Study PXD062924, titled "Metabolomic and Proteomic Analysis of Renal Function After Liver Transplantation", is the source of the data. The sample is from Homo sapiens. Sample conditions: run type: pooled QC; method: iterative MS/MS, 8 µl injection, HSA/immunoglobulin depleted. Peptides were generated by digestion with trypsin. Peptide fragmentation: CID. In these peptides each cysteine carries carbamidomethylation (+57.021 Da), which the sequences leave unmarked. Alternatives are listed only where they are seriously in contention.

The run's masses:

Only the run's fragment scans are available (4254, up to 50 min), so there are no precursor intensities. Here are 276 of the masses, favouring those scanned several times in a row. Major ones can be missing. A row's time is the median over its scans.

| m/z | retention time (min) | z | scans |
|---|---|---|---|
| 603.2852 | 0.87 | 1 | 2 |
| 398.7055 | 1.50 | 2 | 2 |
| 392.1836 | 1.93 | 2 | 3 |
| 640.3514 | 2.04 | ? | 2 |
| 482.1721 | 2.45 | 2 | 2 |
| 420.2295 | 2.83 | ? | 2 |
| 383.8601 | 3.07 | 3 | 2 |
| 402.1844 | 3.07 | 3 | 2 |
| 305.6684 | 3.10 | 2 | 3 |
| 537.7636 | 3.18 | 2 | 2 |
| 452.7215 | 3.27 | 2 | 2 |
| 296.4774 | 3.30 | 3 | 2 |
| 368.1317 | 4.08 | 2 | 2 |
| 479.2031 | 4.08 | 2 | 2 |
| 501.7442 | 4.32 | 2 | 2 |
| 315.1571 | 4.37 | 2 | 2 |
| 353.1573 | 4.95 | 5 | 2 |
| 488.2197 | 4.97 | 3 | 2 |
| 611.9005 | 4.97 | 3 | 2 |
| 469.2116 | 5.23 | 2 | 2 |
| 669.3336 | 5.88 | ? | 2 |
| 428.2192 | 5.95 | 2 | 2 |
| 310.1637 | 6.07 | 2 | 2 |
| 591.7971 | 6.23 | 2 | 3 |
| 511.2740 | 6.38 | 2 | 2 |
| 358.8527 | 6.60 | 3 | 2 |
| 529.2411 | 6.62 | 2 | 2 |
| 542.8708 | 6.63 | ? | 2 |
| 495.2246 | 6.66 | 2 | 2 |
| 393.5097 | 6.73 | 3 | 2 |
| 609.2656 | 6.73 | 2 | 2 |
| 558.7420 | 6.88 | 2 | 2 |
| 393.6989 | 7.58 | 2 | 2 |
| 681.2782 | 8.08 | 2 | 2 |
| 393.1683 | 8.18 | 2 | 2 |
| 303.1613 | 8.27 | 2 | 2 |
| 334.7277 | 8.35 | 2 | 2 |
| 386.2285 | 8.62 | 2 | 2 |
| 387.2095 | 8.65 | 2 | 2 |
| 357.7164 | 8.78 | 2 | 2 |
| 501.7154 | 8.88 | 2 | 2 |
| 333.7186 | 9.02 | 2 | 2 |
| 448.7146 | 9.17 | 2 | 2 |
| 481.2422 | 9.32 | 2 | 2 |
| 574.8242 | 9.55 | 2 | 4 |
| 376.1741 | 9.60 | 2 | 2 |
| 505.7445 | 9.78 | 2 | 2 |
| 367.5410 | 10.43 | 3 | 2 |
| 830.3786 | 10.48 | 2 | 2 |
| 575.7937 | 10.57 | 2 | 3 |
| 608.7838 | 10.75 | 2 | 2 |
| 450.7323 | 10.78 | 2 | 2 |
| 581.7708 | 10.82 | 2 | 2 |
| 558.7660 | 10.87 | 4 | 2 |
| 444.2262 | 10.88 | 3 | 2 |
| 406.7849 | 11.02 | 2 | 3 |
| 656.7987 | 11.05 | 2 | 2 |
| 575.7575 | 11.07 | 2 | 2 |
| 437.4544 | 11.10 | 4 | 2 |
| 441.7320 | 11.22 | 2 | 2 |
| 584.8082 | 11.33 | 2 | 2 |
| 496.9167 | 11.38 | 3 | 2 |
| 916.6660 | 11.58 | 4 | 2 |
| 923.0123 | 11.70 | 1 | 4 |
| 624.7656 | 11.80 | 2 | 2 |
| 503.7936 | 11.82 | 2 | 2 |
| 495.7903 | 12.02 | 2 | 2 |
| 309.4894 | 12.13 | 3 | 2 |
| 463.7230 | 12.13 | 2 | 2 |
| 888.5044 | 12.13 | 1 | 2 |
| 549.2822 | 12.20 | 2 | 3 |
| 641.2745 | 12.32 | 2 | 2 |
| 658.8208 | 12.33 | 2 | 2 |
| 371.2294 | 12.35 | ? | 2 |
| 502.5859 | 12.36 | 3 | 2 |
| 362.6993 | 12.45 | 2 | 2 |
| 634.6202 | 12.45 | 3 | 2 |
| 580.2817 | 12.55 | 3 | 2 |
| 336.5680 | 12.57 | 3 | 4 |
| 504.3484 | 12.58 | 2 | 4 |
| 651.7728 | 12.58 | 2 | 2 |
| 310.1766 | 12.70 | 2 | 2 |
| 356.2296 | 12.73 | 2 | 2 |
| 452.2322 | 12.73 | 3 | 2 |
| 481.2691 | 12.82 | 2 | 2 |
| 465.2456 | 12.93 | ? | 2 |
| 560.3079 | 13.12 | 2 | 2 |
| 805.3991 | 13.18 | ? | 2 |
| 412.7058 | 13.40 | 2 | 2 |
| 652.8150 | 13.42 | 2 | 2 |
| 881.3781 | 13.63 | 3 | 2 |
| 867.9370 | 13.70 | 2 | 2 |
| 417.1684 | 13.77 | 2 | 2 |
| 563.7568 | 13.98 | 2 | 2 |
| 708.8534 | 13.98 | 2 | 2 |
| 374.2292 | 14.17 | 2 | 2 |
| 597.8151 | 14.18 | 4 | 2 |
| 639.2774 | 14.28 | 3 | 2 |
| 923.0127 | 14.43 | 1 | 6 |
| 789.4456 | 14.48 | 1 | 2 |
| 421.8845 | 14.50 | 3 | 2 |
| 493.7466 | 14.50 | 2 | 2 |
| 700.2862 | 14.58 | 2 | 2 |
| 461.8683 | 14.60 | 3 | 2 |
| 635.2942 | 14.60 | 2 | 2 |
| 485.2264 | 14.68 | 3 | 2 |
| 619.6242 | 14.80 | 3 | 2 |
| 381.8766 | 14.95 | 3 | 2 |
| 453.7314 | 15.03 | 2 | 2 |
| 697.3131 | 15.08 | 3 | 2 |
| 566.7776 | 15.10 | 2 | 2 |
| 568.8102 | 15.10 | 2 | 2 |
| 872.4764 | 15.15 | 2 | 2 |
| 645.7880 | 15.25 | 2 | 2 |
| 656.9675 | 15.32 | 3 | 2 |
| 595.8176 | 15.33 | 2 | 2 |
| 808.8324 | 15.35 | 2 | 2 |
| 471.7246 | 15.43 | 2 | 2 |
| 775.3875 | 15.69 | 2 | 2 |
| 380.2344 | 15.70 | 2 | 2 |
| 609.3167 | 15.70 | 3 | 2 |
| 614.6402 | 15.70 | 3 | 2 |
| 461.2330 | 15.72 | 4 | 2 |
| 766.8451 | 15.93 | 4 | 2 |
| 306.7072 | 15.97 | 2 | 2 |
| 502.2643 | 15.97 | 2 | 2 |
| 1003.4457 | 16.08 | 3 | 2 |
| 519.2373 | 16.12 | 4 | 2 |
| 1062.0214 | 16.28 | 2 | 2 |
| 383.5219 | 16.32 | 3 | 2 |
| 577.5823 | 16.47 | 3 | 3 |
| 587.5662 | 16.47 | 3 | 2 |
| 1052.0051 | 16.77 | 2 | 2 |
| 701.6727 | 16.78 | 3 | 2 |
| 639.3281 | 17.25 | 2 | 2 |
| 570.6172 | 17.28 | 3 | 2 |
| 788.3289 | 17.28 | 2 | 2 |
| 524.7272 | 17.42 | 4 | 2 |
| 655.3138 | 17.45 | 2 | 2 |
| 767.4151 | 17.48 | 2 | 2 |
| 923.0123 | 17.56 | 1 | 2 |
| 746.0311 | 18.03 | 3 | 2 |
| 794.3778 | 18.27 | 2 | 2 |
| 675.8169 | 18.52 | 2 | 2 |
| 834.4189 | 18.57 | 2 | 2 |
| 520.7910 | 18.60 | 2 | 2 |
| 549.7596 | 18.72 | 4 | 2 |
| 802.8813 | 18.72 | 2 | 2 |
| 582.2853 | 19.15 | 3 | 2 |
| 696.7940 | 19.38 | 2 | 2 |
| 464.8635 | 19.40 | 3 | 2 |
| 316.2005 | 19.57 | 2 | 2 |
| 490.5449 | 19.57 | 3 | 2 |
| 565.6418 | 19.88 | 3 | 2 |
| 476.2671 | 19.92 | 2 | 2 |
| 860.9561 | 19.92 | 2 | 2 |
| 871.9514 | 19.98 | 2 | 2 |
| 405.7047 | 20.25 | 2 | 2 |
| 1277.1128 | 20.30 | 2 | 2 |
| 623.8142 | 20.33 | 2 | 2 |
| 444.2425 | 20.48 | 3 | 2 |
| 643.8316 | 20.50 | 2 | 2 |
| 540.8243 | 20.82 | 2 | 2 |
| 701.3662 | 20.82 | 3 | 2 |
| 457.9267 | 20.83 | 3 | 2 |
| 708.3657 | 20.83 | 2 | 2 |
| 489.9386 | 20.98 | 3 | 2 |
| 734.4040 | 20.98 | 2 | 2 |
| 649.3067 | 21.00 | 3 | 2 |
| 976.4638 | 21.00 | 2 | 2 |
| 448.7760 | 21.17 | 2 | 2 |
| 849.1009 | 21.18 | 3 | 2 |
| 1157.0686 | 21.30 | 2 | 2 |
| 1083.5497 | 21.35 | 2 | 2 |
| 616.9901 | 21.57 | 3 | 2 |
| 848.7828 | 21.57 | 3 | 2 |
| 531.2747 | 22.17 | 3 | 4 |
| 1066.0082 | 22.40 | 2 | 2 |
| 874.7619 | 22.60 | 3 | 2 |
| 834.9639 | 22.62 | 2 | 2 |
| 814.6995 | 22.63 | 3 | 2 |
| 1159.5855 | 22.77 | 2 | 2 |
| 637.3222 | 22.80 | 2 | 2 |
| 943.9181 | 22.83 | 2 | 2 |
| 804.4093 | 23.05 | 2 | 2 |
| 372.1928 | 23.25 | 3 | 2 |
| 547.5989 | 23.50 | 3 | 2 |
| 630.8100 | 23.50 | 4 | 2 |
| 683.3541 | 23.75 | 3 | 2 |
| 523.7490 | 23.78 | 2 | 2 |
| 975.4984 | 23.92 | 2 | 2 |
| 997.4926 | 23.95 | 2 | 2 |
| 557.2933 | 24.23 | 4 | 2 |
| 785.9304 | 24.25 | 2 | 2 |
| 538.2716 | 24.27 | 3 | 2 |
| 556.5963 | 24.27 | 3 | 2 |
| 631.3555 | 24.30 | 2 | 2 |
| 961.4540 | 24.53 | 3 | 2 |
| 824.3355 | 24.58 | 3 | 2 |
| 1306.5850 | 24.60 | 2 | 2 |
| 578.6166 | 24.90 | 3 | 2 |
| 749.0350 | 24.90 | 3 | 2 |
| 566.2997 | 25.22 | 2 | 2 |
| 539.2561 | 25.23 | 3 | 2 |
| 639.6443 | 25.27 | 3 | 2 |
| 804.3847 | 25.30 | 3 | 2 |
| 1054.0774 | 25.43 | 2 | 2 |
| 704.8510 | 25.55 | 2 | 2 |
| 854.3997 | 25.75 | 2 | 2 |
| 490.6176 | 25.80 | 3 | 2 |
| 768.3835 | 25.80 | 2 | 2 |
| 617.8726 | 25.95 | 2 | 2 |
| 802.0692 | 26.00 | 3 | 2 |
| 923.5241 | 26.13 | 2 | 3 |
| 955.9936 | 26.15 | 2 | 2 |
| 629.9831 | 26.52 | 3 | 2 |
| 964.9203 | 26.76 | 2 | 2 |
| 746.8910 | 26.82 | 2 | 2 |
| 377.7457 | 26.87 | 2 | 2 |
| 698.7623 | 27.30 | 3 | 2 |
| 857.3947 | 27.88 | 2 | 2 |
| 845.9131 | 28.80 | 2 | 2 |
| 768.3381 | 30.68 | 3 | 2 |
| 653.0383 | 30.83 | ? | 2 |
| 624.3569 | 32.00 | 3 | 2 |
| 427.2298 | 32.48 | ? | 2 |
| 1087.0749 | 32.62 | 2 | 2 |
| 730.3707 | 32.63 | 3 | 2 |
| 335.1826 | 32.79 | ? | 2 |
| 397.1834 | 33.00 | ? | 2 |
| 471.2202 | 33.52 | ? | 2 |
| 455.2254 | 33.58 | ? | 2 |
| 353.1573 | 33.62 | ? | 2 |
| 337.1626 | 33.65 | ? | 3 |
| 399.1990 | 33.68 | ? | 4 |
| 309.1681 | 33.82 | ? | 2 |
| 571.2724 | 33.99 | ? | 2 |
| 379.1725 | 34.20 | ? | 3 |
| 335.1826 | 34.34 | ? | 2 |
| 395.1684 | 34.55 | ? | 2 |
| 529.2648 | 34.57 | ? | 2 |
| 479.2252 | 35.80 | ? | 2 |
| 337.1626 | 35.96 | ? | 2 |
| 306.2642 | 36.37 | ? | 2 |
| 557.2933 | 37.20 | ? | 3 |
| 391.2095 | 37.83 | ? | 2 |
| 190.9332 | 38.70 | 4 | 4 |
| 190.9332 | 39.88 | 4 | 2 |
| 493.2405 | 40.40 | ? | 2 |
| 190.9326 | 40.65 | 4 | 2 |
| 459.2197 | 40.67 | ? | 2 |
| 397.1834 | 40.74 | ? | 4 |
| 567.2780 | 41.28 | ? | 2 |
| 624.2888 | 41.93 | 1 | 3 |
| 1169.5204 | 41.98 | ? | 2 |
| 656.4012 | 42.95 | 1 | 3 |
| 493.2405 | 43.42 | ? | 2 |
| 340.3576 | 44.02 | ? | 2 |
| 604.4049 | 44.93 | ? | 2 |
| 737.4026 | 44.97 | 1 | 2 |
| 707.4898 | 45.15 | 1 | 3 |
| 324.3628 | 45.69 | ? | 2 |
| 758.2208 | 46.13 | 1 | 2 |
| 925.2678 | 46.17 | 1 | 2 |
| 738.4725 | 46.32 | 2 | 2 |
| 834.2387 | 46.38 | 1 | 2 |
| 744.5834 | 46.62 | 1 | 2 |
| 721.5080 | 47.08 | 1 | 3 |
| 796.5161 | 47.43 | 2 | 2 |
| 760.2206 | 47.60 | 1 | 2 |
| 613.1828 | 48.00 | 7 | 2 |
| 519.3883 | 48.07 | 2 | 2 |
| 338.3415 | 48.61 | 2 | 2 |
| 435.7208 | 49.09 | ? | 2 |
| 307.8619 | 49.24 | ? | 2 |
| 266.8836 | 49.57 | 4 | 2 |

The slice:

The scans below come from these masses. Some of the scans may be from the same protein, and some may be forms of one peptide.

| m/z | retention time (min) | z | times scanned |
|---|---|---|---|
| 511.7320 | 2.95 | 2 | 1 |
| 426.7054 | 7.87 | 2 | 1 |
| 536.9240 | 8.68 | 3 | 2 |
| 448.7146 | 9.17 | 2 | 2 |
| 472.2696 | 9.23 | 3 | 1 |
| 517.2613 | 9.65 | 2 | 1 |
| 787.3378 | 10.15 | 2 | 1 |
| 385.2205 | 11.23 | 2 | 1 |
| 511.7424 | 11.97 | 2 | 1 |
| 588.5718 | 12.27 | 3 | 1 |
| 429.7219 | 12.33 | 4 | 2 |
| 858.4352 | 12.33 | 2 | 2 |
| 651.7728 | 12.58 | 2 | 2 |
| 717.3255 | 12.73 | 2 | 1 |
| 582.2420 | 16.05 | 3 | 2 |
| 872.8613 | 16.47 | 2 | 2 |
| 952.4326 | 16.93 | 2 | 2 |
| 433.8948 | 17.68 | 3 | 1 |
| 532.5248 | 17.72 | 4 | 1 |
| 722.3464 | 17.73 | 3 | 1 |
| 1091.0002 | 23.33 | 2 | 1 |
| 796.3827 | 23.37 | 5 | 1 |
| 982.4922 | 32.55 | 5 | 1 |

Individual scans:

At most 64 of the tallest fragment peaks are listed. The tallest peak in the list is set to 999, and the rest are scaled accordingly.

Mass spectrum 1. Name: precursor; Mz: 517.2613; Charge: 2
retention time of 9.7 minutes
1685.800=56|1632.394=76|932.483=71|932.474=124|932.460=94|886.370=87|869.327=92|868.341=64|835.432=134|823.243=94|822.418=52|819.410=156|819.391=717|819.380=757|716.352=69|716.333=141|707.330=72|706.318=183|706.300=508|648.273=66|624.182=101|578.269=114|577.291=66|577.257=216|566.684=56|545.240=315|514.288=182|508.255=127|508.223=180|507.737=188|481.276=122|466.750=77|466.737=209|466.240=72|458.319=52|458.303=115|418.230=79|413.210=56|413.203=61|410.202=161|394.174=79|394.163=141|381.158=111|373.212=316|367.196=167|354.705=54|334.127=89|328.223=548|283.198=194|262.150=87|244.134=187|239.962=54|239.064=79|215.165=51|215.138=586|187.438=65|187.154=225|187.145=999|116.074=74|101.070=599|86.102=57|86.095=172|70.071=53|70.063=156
Best match: TLLEGEESR - 0.98
Protein: Keratin, type II cytoskeletal 1 (KRT1, P04264) (or a close relative), a common contaminant
Explained peaks:
86.095  imm L/I
187.145  a(2)
215.138  b(2)
262.150  y(2)
328.223  b(3)
410.202  y(7)++
466.737  y(8)++
508.255  precursor-H2O++
514.288  b(5)
577.257  y(5)
706.300  y(6)
819.380  y(7)
932.474  y(8)

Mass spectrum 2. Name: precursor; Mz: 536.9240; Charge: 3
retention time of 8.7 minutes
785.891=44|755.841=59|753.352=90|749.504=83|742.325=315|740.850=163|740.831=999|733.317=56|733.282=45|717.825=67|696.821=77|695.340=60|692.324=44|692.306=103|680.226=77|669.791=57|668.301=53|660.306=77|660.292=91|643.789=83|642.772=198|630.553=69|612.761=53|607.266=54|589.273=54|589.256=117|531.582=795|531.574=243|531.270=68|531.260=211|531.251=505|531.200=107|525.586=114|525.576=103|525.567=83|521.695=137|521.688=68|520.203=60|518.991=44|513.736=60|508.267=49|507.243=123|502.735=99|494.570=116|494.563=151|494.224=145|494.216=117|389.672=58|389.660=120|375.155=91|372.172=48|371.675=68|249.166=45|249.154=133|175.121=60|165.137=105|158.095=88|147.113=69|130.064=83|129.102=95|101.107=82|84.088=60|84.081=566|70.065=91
Best match: KPVEEYANCHLAR, carrying a sodium ion in place of a proton (+21.982 Da) at an undetermined site - 0.35
Protein: Serotransferrin (TF, P02787), if the peptide is right
Explained peaks:
70.065  imm P
84.081  imm K-NH3
101.107  a(1)
158.095  y(1)-NH3
175.121  y(1)
494.224  y(8)-NH3++
502.735  y(8)++
531.251  precursor-NH3+++
642.772  y(10)++
692.306  y(11)++
717.825  b(12)++
740.831  y(12)++

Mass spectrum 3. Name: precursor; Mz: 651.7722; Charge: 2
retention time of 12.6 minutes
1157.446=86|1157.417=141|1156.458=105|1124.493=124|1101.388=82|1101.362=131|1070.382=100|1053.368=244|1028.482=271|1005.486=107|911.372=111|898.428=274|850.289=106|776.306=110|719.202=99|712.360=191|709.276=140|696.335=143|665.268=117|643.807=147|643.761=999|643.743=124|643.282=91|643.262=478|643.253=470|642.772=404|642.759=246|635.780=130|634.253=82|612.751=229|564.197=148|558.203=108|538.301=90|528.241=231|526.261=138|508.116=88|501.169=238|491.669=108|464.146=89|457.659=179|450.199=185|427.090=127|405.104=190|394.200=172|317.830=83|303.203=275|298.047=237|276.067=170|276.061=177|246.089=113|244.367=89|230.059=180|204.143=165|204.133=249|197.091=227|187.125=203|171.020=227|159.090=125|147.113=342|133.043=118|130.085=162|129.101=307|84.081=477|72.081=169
Best match: unidentified

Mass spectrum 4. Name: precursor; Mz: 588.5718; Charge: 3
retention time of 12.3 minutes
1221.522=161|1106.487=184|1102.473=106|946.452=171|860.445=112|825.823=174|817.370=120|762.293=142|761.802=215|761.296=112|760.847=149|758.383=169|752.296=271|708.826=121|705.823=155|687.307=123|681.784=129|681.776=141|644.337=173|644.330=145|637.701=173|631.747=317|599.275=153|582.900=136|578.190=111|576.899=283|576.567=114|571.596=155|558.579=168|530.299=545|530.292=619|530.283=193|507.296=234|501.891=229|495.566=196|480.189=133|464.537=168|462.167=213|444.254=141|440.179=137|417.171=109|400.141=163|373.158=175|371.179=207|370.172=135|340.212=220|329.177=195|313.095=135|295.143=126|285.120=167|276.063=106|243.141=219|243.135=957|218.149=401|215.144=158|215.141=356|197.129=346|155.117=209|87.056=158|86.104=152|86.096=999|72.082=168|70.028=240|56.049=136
Best match: no confident match

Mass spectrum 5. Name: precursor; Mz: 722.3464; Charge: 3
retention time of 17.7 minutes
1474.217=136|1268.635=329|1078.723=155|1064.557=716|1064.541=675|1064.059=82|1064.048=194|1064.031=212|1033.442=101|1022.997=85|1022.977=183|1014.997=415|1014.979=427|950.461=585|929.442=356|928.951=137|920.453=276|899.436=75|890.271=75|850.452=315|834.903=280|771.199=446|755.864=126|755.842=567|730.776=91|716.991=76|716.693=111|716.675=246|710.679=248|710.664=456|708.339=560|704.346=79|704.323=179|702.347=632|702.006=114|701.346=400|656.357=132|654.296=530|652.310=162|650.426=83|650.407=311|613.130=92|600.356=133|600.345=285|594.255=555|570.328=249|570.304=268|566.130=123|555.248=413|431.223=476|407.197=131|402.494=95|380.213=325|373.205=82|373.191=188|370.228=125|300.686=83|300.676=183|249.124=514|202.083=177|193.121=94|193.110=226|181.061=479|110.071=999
Best match: unassigned

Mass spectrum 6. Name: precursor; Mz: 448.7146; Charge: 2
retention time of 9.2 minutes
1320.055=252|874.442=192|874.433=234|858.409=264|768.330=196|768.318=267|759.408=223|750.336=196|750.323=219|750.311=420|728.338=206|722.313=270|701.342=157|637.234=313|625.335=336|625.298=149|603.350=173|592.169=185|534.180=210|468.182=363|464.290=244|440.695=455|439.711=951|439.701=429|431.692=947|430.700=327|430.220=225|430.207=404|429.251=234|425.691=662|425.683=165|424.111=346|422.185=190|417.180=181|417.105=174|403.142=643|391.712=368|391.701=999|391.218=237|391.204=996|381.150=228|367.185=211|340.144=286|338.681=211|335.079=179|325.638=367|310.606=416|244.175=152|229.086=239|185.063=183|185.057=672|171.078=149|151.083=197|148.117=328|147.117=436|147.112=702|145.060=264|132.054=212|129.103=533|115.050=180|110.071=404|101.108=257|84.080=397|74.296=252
Best match: DSAHGFLK with a sodium ion in place of a proton (+21.982 Da); the site is not settled - 0.40
Protein: Serotransferrin (TF, P02787), if the peptide is right
Explained peaks:
84.080  imm K-NH3
101.108  imm K
110.071  imm H
129.103  y(1)-H2O
147.112  y(1)
439.711  precursor-H2O++
464.290  y(4)
637.234  b(6)
750.323  b(7)
759.408  y(7)

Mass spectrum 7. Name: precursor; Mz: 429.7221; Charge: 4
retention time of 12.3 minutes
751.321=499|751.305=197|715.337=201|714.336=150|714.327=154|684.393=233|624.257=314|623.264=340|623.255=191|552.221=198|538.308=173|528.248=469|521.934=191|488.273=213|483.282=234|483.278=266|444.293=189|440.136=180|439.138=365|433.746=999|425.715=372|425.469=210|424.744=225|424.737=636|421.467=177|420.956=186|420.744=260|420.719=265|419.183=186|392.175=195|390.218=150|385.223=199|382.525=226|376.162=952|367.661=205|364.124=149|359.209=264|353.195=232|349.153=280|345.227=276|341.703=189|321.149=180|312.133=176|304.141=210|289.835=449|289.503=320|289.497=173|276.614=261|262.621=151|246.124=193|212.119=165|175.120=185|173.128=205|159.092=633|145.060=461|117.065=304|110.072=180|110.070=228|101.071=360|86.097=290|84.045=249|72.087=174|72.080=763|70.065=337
Best match: [Delta:H(2)C(2)]-DCHLAQVPSHTVVAR - 0.70
Protein: Serotransferrin (TF, P02787), if the peptide is right
Explained peaks:
70.065  imm P
72.080  imm V
84.045  imm Q-NH3
86.097  imm L/I
101.071  imm Q
110.072  imm H
175.120  y(1)
276.614  b(4)++
289.497  y(8)+++
312.133  b(5)++
341.703  y(6)++
345.227  y(3)
376.162  b(6)++
385.223  y(7)++
424.737  y(8)-H2O++
425.469  precursor-NH3++++
433.746  y(8)++
439.138  b(3)
444.293  y(4)
483.282  y(9)++
538.308  y(10)-H2O++
552.221  b(4)
623.264  b(5)
751.321  b(6)

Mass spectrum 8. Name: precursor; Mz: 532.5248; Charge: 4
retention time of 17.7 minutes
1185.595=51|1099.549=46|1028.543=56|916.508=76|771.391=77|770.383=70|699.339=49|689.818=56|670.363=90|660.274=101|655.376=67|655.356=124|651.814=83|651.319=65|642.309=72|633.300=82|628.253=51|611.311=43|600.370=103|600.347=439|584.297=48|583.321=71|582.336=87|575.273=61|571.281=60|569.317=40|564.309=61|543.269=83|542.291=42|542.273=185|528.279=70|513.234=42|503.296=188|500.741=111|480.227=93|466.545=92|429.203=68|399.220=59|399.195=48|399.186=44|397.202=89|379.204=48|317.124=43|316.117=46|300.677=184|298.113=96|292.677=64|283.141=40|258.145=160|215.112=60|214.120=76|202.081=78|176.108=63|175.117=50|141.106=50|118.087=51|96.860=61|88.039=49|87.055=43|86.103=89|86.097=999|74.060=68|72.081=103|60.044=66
Best match: HQLYIDETVNSNIPTNLR - 0.99
Protein: Fibrinogen beta chain (FGB, P02675)
Explained peaks:
60.044  imm S
72.081  imm V
74.060  imm T
86.097  imm L/I
87.055  imm N
88.039  imm D
175.117  y(1)
202.081  internal NS
214.120  internal VN
300.677  y(5)++
379.204  b(3)
500.741  b(8)++
503.296  y(4)
528.279  precursor-NH3++++
542.273  b(4)
564.309  y(10)++
582.336  y(5)-H2O
583.321  y(5)-NH3
600.347  y(5)
642.309  b(11)-NH3++
655.356  b(5)
670.363  y(12)-H2O++
770.383  b(6)
1028.543  y(9)
1099.549  b(9)

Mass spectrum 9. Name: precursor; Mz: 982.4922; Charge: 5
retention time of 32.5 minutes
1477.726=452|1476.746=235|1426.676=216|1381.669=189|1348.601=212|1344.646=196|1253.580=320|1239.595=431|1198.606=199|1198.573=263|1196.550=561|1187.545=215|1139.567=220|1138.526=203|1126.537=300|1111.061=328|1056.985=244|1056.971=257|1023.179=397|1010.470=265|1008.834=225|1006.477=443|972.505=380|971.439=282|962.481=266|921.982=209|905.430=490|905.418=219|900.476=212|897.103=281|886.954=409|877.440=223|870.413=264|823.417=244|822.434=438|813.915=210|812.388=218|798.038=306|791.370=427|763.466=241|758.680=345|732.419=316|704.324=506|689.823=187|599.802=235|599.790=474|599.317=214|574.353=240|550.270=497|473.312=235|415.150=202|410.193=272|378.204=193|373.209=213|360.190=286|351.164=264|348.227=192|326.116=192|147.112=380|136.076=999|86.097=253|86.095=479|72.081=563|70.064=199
Best match: none found

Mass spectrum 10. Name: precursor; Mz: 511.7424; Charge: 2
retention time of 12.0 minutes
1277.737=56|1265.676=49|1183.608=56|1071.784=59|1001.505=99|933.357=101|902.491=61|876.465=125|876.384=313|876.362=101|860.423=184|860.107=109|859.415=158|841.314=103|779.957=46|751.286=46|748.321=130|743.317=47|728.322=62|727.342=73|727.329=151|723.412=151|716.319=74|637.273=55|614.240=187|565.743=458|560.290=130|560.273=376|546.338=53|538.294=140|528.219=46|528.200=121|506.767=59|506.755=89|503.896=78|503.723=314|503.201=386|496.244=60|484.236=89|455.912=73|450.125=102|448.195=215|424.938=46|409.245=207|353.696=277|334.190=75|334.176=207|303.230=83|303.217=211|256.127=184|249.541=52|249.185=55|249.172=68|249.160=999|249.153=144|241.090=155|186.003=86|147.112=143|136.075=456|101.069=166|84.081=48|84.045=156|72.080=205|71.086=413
Best match: YLGEEYVK, carrying a sodium ion in place of a proton (+21.982 Da) at an undetermined site - 0.90
Protein: Serotransferrin (TF, P02787)
Explained peaks:
72.080  imm V
84.045  imm E-H2O
84.081  imm K-NH3
136.075  imm Y
147.112  y(1)
249.160  a(2)
334.176  b(3)
409.245  y(3)
560.273  y(4)
614.240  b(5)
728.322  y(6)-H2O
859.415  y(7)
876.384  b(7)

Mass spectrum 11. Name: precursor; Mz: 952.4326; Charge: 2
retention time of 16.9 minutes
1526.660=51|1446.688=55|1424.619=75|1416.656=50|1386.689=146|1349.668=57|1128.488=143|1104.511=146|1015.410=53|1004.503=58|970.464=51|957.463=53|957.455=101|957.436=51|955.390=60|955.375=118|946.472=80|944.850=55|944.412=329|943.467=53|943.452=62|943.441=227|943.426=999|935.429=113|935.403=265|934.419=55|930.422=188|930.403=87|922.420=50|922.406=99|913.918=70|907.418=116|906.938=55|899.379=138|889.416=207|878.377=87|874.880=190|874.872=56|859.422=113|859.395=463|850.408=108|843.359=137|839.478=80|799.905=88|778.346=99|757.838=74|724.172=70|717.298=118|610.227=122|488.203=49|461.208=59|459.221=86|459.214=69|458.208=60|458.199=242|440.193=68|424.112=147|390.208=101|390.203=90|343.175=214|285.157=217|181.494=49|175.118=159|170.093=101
Best match: ADRDQYELLCLDNTR with a sodium ion in place of a proton (+21.982 Da) (unlocalised) - 0.90
Protein: Serotransferrin (TF, P02787)
Explained peaks:
175.118  y(1)
343.175  b(3)
390.208  y(3)
440.193  b(4)-H2O
458.199  b(4)
488.203  y(4)-NH3
757.838  b(12)++
778.346  y(6)
850.408  y(13)-H2O++
859.395  y(13)++
943.426  precursor-H2O++
1004.503  y(8)
1446.688  y(11)

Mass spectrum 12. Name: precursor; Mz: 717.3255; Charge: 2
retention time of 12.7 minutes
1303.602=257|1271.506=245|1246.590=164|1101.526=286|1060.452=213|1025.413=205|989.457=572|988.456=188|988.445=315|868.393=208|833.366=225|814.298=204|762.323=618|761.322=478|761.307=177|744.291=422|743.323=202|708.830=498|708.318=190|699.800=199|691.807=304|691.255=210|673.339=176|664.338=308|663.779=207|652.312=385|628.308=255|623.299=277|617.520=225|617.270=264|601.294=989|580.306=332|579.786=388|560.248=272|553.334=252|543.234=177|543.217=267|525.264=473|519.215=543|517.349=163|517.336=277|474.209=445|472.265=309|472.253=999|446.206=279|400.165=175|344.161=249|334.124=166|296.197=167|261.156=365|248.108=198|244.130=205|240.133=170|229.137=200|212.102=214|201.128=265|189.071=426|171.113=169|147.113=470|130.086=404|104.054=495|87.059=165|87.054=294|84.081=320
Best match: MGSGLNLCEPNNK - 0.99
Protein: Serotransferrin (TF, P02787)
Explained peaks:
84.081  imm K-NH3
87.054  imm N
104.054  imm M
130.086  y(1)-NH3
147.113  y(1)
171.113  internal GL
189.071  b(2)
212.102  internal PN
244.130  y(2)-NH3
248.108  a(3)
261.156  y(2)
446.206  b(5)
472.253  y(4)
543.217  b(6)-NH3
560.248  b(6)
579.786  y(10)++
601.294  y(5)
623.299  y(11)++
673.339  b(7)
708.318  precursor-H2O++
708.830  precursor-NH3++
743.323  y(6)-H2O
744.291  y(6)-NH3
761.322  y(6)
833.366  b(8)
988.456  y(8)
1101.526  y(9)

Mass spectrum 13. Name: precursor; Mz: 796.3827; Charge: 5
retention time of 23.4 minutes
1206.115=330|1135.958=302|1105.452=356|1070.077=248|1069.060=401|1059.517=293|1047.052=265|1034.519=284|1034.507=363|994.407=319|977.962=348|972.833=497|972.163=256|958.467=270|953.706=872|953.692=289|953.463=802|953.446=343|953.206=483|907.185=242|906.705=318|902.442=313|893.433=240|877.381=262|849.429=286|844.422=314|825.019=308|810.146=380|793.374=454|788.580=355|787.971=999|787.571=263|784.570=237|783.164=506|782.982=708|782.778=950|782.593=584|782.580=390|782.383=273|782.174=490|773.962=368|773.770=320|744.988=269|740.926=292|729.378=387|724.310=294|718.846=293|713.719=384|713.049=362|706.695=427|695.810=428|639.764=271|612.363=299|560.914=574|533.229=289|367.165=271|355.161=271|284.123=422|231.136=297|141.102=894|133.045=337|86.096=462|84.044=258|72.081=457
Best match: unidentified

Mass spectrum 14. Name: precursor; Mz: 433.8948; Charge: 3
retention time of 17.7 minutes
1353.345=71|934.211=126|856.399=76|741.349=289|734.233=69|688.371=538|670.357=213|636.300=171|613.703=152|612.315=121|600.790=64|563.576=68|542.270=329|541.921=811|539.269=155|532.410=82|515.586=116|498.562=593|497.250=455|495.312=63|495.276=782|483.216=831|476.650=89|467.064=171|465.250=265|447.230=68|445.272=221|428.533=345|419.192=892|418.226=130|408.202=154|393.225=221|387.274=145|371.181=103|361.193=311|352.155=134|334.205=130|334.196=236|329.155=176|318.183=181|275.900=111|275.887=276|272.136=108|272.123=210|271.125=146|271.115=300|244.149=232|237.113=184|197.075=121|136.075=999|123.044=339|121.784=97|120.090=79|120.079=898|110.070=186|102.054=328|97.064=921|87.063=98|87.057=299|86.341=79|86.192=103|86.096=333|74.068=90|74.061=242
Best match: [Delta:H(2)C(2)]-HSTIFENLANK - 0.65
Protein: Serotransferrin (TF, P02787), if the peptide is right
Explained peaks:
74.061  y(1)++
86.096  imm L/I
87.057  imm N
102.054  imm E
110.070  imm H
120.079  imm F
352.155  b(3)
371.181  b(6)++
418.226  y(7)++
419.192  b(7)-H2O++
445.272  y(4)
447.230  b(4)-H2O
465.250  b(4)
612.315  b(5)
670.357  y(6)-H2O
688.371  y(6)
741.349  b(6)

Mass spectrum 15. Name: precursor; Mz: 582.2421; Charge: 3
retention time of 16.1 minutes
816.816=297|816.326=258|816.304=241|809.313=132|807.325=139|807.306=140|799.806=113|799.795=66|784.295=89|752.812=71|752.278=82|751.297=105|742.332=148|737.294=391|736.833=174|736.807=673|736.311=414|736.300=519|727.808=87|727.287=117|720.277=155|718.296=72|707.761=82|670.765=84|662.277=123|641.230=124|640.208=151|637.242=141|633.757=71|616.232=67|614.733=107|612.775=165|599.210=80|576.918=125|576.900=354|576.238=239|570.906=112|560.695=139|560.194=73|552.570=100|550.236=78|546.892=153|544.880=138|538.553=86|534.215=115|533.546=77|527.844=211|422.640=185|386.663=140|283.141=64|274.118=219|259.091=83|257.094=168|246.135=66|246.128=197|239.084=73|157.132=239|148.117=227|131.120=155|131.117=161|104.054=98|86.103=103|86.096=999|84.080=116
Best match: unidentified

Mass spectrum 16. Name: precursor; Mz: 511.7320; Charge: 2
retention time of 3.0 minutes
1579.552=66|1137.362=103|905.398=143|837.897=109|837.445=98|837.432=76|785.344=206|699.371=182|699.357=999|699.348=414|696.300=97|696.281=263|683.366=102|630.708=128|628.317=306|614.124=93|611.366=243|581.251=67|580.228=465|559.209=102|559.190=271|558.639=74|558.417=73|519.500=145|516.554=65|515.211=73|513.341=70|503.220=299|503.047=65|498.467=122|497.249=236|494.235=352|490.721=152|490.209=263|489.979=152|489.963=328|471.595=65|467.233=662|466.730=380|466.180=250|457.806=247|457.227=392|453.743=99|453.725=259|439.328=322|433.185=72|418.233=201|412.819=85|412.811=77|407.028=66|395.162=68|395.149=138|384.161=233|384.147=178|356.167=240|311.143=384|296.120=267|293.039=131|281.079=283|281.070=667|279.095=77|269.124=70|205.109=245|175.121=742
Best match: [Delta:H(2)C(2)]-CHAANPNGR - 0.70
Protein: Fibrinogen beta chain (FGB, P02675), if the peptide is right
Explained peaks:
175.121  y(1)
269.124  internal PNG
296.120  a(2)
395.149  b(3)
466.180  b(4)
503.220  precursor-NH3++
580.228  b(5)
628.317  y(6)
699.357  y(7)

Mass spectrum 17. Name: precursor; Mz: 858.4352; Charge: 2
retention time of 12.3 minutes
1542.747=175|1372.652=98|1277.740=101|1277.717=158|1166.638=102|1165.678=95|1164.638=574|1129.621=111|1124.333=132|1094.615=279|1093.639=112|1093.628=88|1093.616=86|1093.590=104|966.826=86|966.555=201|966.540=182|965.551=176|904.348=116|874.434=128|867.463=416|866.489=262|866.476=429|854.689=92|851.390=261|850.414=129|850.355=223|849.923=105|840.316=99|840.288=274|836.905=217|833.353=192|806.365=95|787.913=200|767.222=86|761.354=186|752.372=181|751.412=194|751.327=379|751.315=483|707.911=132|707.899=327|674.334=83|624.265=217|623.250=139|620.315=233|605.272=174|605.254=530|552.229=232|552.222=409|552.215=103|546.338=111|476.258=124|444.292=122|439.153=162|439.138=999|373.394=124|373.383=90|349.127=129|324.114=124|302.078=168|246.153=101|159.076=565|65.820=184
Best match: [Delta:H(2)C(2)]-DCHLAQVPSHTVVAR - 0.85
Protein: Serotransferrin (TF, P02787)
Explained peaks:
246.153  y(2)
302.078  b(2)
439.138  b(3)
444.292  y(4)
552.222  b(4)
605.254  b(5)-H2O
623.250  b(5)
707.899  y(13)++
751.315  b(6)
751.412  y(7)-H2O
787.913  y(14)++
833.353  b(7)-NH3
849.923  precursor-NH3++
866.489  y(8)
965.551  y(9)
966.555  y(9) iso1
1093.616  y(10)
1164.638  y(11)
1277.740  y(12)

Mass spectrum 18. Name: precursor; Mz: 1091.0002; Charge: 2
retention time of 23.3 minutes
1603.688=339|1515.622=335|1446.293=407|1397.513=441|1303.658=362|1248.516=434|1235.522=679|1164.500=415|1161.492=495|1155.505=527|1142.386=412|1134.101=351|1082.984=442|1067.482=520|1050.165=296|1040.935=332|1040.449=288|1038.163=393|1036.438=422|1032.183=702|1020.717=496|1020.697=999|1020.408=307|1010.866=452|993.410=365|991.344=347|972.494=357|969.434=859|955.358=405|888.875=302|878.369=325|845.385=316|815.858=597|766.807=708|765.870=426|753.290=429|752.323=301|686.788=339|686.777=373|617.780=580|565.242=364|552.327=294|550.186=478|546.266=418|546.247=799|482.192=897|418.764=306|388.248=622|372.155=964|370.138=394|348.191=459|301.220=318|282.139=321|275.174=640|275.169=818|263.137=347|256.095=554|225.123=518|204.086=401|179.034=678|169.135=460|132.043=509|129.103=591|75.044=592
Best match: IMNGEADAMSLDGGFVYIAGK, carrying a sodium ion in place of a proton (+21.982 Da) at an undetermined site - 0.40
Protein: Serotransferrin (TF, P02787), if the peptide is right
Explained peaks:
129.103  y(1)-H2O
275.174  y(3)
388.248  y(4)
550.186  b(5)-NH3
753.290  b(7)
955.358  b(9)

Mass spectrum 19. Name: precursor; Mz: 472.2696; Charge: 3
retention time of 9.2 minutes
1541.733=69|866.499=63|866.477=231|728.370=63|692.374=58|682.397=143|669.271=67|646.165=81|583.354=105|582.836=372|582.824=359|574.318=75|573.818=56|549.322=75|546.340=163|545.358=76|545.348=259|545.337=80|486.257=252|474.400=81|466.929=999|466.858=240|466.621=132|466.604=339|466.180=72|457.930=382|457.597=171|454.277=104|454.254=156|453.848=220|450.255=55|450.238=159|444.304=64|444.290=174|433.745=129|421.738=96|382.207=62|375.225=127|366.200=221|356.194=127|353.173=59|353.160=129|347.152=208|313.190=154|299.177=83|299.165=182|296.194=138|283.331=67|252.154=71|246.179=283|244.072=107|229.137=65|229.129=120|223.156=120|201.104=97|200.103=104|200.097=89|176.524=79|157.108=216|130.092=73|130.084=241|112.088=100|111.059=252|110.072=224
Relative to scan 17, the neutral mass is about 301.07 Da lighter. The peaks in common include scan 17's y(4) and y(8). Shifted by that mass: that scan's b(6) to 450.238 (b(4) here).
Best match: HLAQVPSHTVVAR - 0.99
Protein: Serotransferrin (TF, P02787)
Explained peaks:
110.072  imm H
157.108  y(1)-H2O
223.156  a(2)
229.129  y(2)-NH3
433.745  y(8)++
444.290  y(4)
450.238  b(4)
486.257  b(9)++
545.337  y(5)
573.818  y(11)-H2O++
574.318  y(11)-NH3++
582.824  y(11)++
682.397  y(6)
866.477  y(8)

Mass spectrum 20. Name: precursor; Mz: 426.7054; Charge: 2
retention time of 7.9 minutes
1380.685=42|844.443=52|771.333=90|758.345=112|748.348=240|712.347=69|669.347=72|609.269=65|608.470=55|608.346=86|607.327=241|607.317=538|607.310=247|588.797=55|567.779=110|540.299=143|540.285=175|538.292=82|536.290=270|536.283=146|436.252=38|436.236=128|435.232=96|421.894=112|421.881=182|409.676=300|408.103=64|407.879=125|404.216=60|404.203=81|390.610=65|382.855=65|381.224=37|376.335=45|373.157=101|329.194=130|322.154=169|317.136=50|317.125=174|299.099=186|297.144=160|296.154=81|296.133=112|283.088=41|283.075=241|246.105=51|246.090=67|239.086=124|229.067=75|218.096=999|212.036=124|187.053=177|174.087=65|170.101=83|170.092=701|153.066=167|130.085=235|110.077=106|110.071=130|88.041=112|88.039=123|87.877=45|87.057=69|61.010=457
Best match: not identified

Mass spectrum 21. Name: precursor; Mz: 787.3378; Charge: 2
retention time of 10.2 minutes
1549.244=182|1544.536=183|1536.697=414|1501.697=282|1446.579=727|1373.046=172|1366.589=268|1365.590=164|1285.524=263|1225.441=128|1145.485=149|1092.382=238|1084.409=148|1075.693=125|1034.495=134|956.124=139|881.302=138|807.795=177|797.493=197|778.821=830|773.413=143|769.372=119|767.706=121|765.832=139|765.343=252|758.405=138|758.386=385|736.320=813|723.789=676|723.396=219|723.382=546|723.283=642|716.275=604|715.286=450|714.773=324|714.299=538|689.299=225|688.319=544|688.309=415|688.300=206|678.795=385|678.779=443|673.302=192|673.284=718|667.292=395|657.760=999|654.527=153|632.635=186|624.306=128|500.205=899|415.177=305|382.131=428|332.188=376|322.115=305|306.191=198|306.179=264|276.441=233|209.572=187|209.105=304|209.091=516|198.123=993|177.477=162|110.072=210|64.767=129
Best match: none found

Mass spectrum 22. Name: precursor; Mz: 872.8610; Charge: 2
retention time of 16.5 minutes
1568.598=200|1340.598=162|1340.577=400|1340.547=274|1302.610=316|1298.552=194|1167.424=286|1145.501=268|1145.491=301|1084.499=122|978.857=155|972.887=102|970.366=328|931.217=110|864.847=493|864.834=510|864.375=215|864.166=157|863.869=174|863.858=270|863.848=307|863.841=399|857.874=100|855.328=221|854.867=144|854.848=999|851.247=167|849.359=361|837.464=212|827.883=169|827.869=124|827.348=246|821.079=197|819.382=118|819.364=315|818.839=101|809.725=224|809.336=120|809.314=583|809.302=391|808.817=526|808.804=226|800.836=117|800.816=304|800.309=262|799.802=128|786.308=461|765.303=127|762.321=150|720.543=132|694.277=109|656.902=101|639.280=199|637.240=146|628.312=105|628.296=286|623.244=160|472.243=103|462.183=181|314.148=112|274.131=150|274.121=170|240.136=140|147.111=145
Best match: LCMGSGLNLCEPNNK + a calcium ion in place of two protons (+37.947 Da) (site open) - 0.30
Protein: Serotransferrin (TF, P02787), if the peptide is right
Explained peaks:
147.111  y(1)
274.121  b(2)
462.183  b(4)
472.243  y(4)
863.858  precursor-H2O++
1340.547  y(12)

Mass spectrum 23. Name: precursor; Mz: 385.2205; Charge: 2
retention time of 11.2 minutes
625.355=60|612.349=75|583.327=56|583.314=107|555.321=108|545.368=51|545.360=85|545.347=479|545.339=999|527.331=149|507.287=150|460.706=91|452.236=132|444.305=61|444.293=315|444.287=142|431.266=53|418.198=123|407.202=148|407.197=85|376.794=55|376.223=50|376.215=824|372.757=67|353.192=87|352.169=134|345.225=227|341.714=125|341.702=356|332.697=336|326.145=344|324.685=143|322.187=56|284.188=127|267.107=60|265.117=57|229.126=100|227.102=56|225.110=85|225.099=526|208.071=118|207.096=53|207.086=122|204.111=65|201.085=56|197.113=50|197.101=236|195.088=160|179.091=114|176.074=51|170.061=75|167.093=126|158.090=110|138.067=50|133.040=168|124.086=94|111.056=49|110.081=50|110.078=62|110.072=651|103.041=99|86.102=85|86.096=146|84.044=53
Best match: SHTVVAR - 0.95
Protein: Serotransferrin (TF, P02787)
Explained peaks:
110.072  imm H
158.090  y(1)-NH3
197.101  a(2)
207.086  b(2)-H2O
225.099  b(2)
229.126  y(2)-NH3
326.145  b(3)
332.697  y(6)-H2O++
341.702  y(6)++
345.225  y(3)
376.215  precursor-H2O++
407.202  b(4)-H2O
444.293  y(4)
527.331  y(5)-H2O
545.339  y(5)

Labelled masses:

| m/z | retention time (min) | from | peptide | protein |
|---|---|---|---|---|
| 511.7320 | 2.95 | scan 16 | [Delta:H(2)C(2)]-CHAANPNGR (uncertain) | FGB, if the peptide is right |
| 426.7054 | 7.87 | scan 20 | no label | - |
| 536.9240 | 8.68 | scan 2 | KPVEEYANCHLAR + a sodium ion in place of a proton (+21.982 Da) (site open) (only a guess) | TF, if the peptide is right |
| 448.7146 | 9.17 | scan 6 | DSAHGFLK + a sodium ion in place of a proton (+21.982 Da) (site open) (only a guess) | TF, if the peptide is right |
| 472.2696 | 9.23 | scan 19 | HLAQVPSHTVVAR | TF |
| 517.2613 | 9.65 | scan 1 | TLLEGEESR | KRT1 (or a close relative), a contaminant |
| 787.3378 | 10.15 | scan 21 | no label | - |
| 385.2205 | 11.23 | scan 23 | SHTVVAR | TF |
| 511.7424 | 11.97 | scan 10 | YLGEEYVK plus a sodium ion in place of a proton (+21.982 Da), site not determined | TF |
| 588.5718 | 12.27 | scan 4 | no label | - |
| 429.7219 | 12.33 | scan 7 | [Delta:H(2)C(2)]-DCHLAQVPSHTVVAR (uncertain) | TF, if the peptide is right |
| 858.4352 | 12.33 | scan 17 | [Delta:H(2)C(2)]-DCHLAQVPSHTVVAR | TF |
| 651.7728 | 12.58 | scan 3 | no label | - |
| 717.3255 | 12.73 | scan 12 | MGSGLNLCEPNNK | TF |
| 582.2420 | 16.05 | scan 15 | no label | - |
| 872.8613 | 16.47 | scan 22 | LCMGSGLNLCEPNNK with a calcium ion in place of two protons (+37.947 Da) (unlocalised) (only a guess) | TF, if the peptide is right |
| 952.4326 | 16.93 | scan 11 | ADRDQYELLCLDNTR with a sodium ion in place of a proton (+21.982 Da); the site is not settled | TF |
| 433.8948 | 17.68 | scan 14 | [Delta:H(2)C(2)]-HSTIFENLANK (uncertain) | TF, if the peptide is right |
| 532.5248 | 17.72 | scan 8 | HQLYIDETVNSNIPTNLR | FGB |
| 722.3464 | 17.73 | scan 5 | no label | - |
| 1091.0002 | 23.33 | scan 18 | IMNGEADAMSLDGGFVYIAGK with a sodium ion in place of a proton (+21.982 Da) (unlocalised) (only a guess) | TF, if the peptide is right |
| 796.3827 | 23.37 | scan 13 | no label | - |
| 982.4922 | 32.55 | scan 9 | no label | - |

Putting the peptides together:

- Scans 10, 11, 12, 17, 19 and 23: 6 peptides of Serotransferrin (TF, P02787). These scans cover residues 237-251, 259-273, 518-530 and 669-676 of its 698 residues. Scans 2, 6, 7, 14, 18 and 22 may belong here too.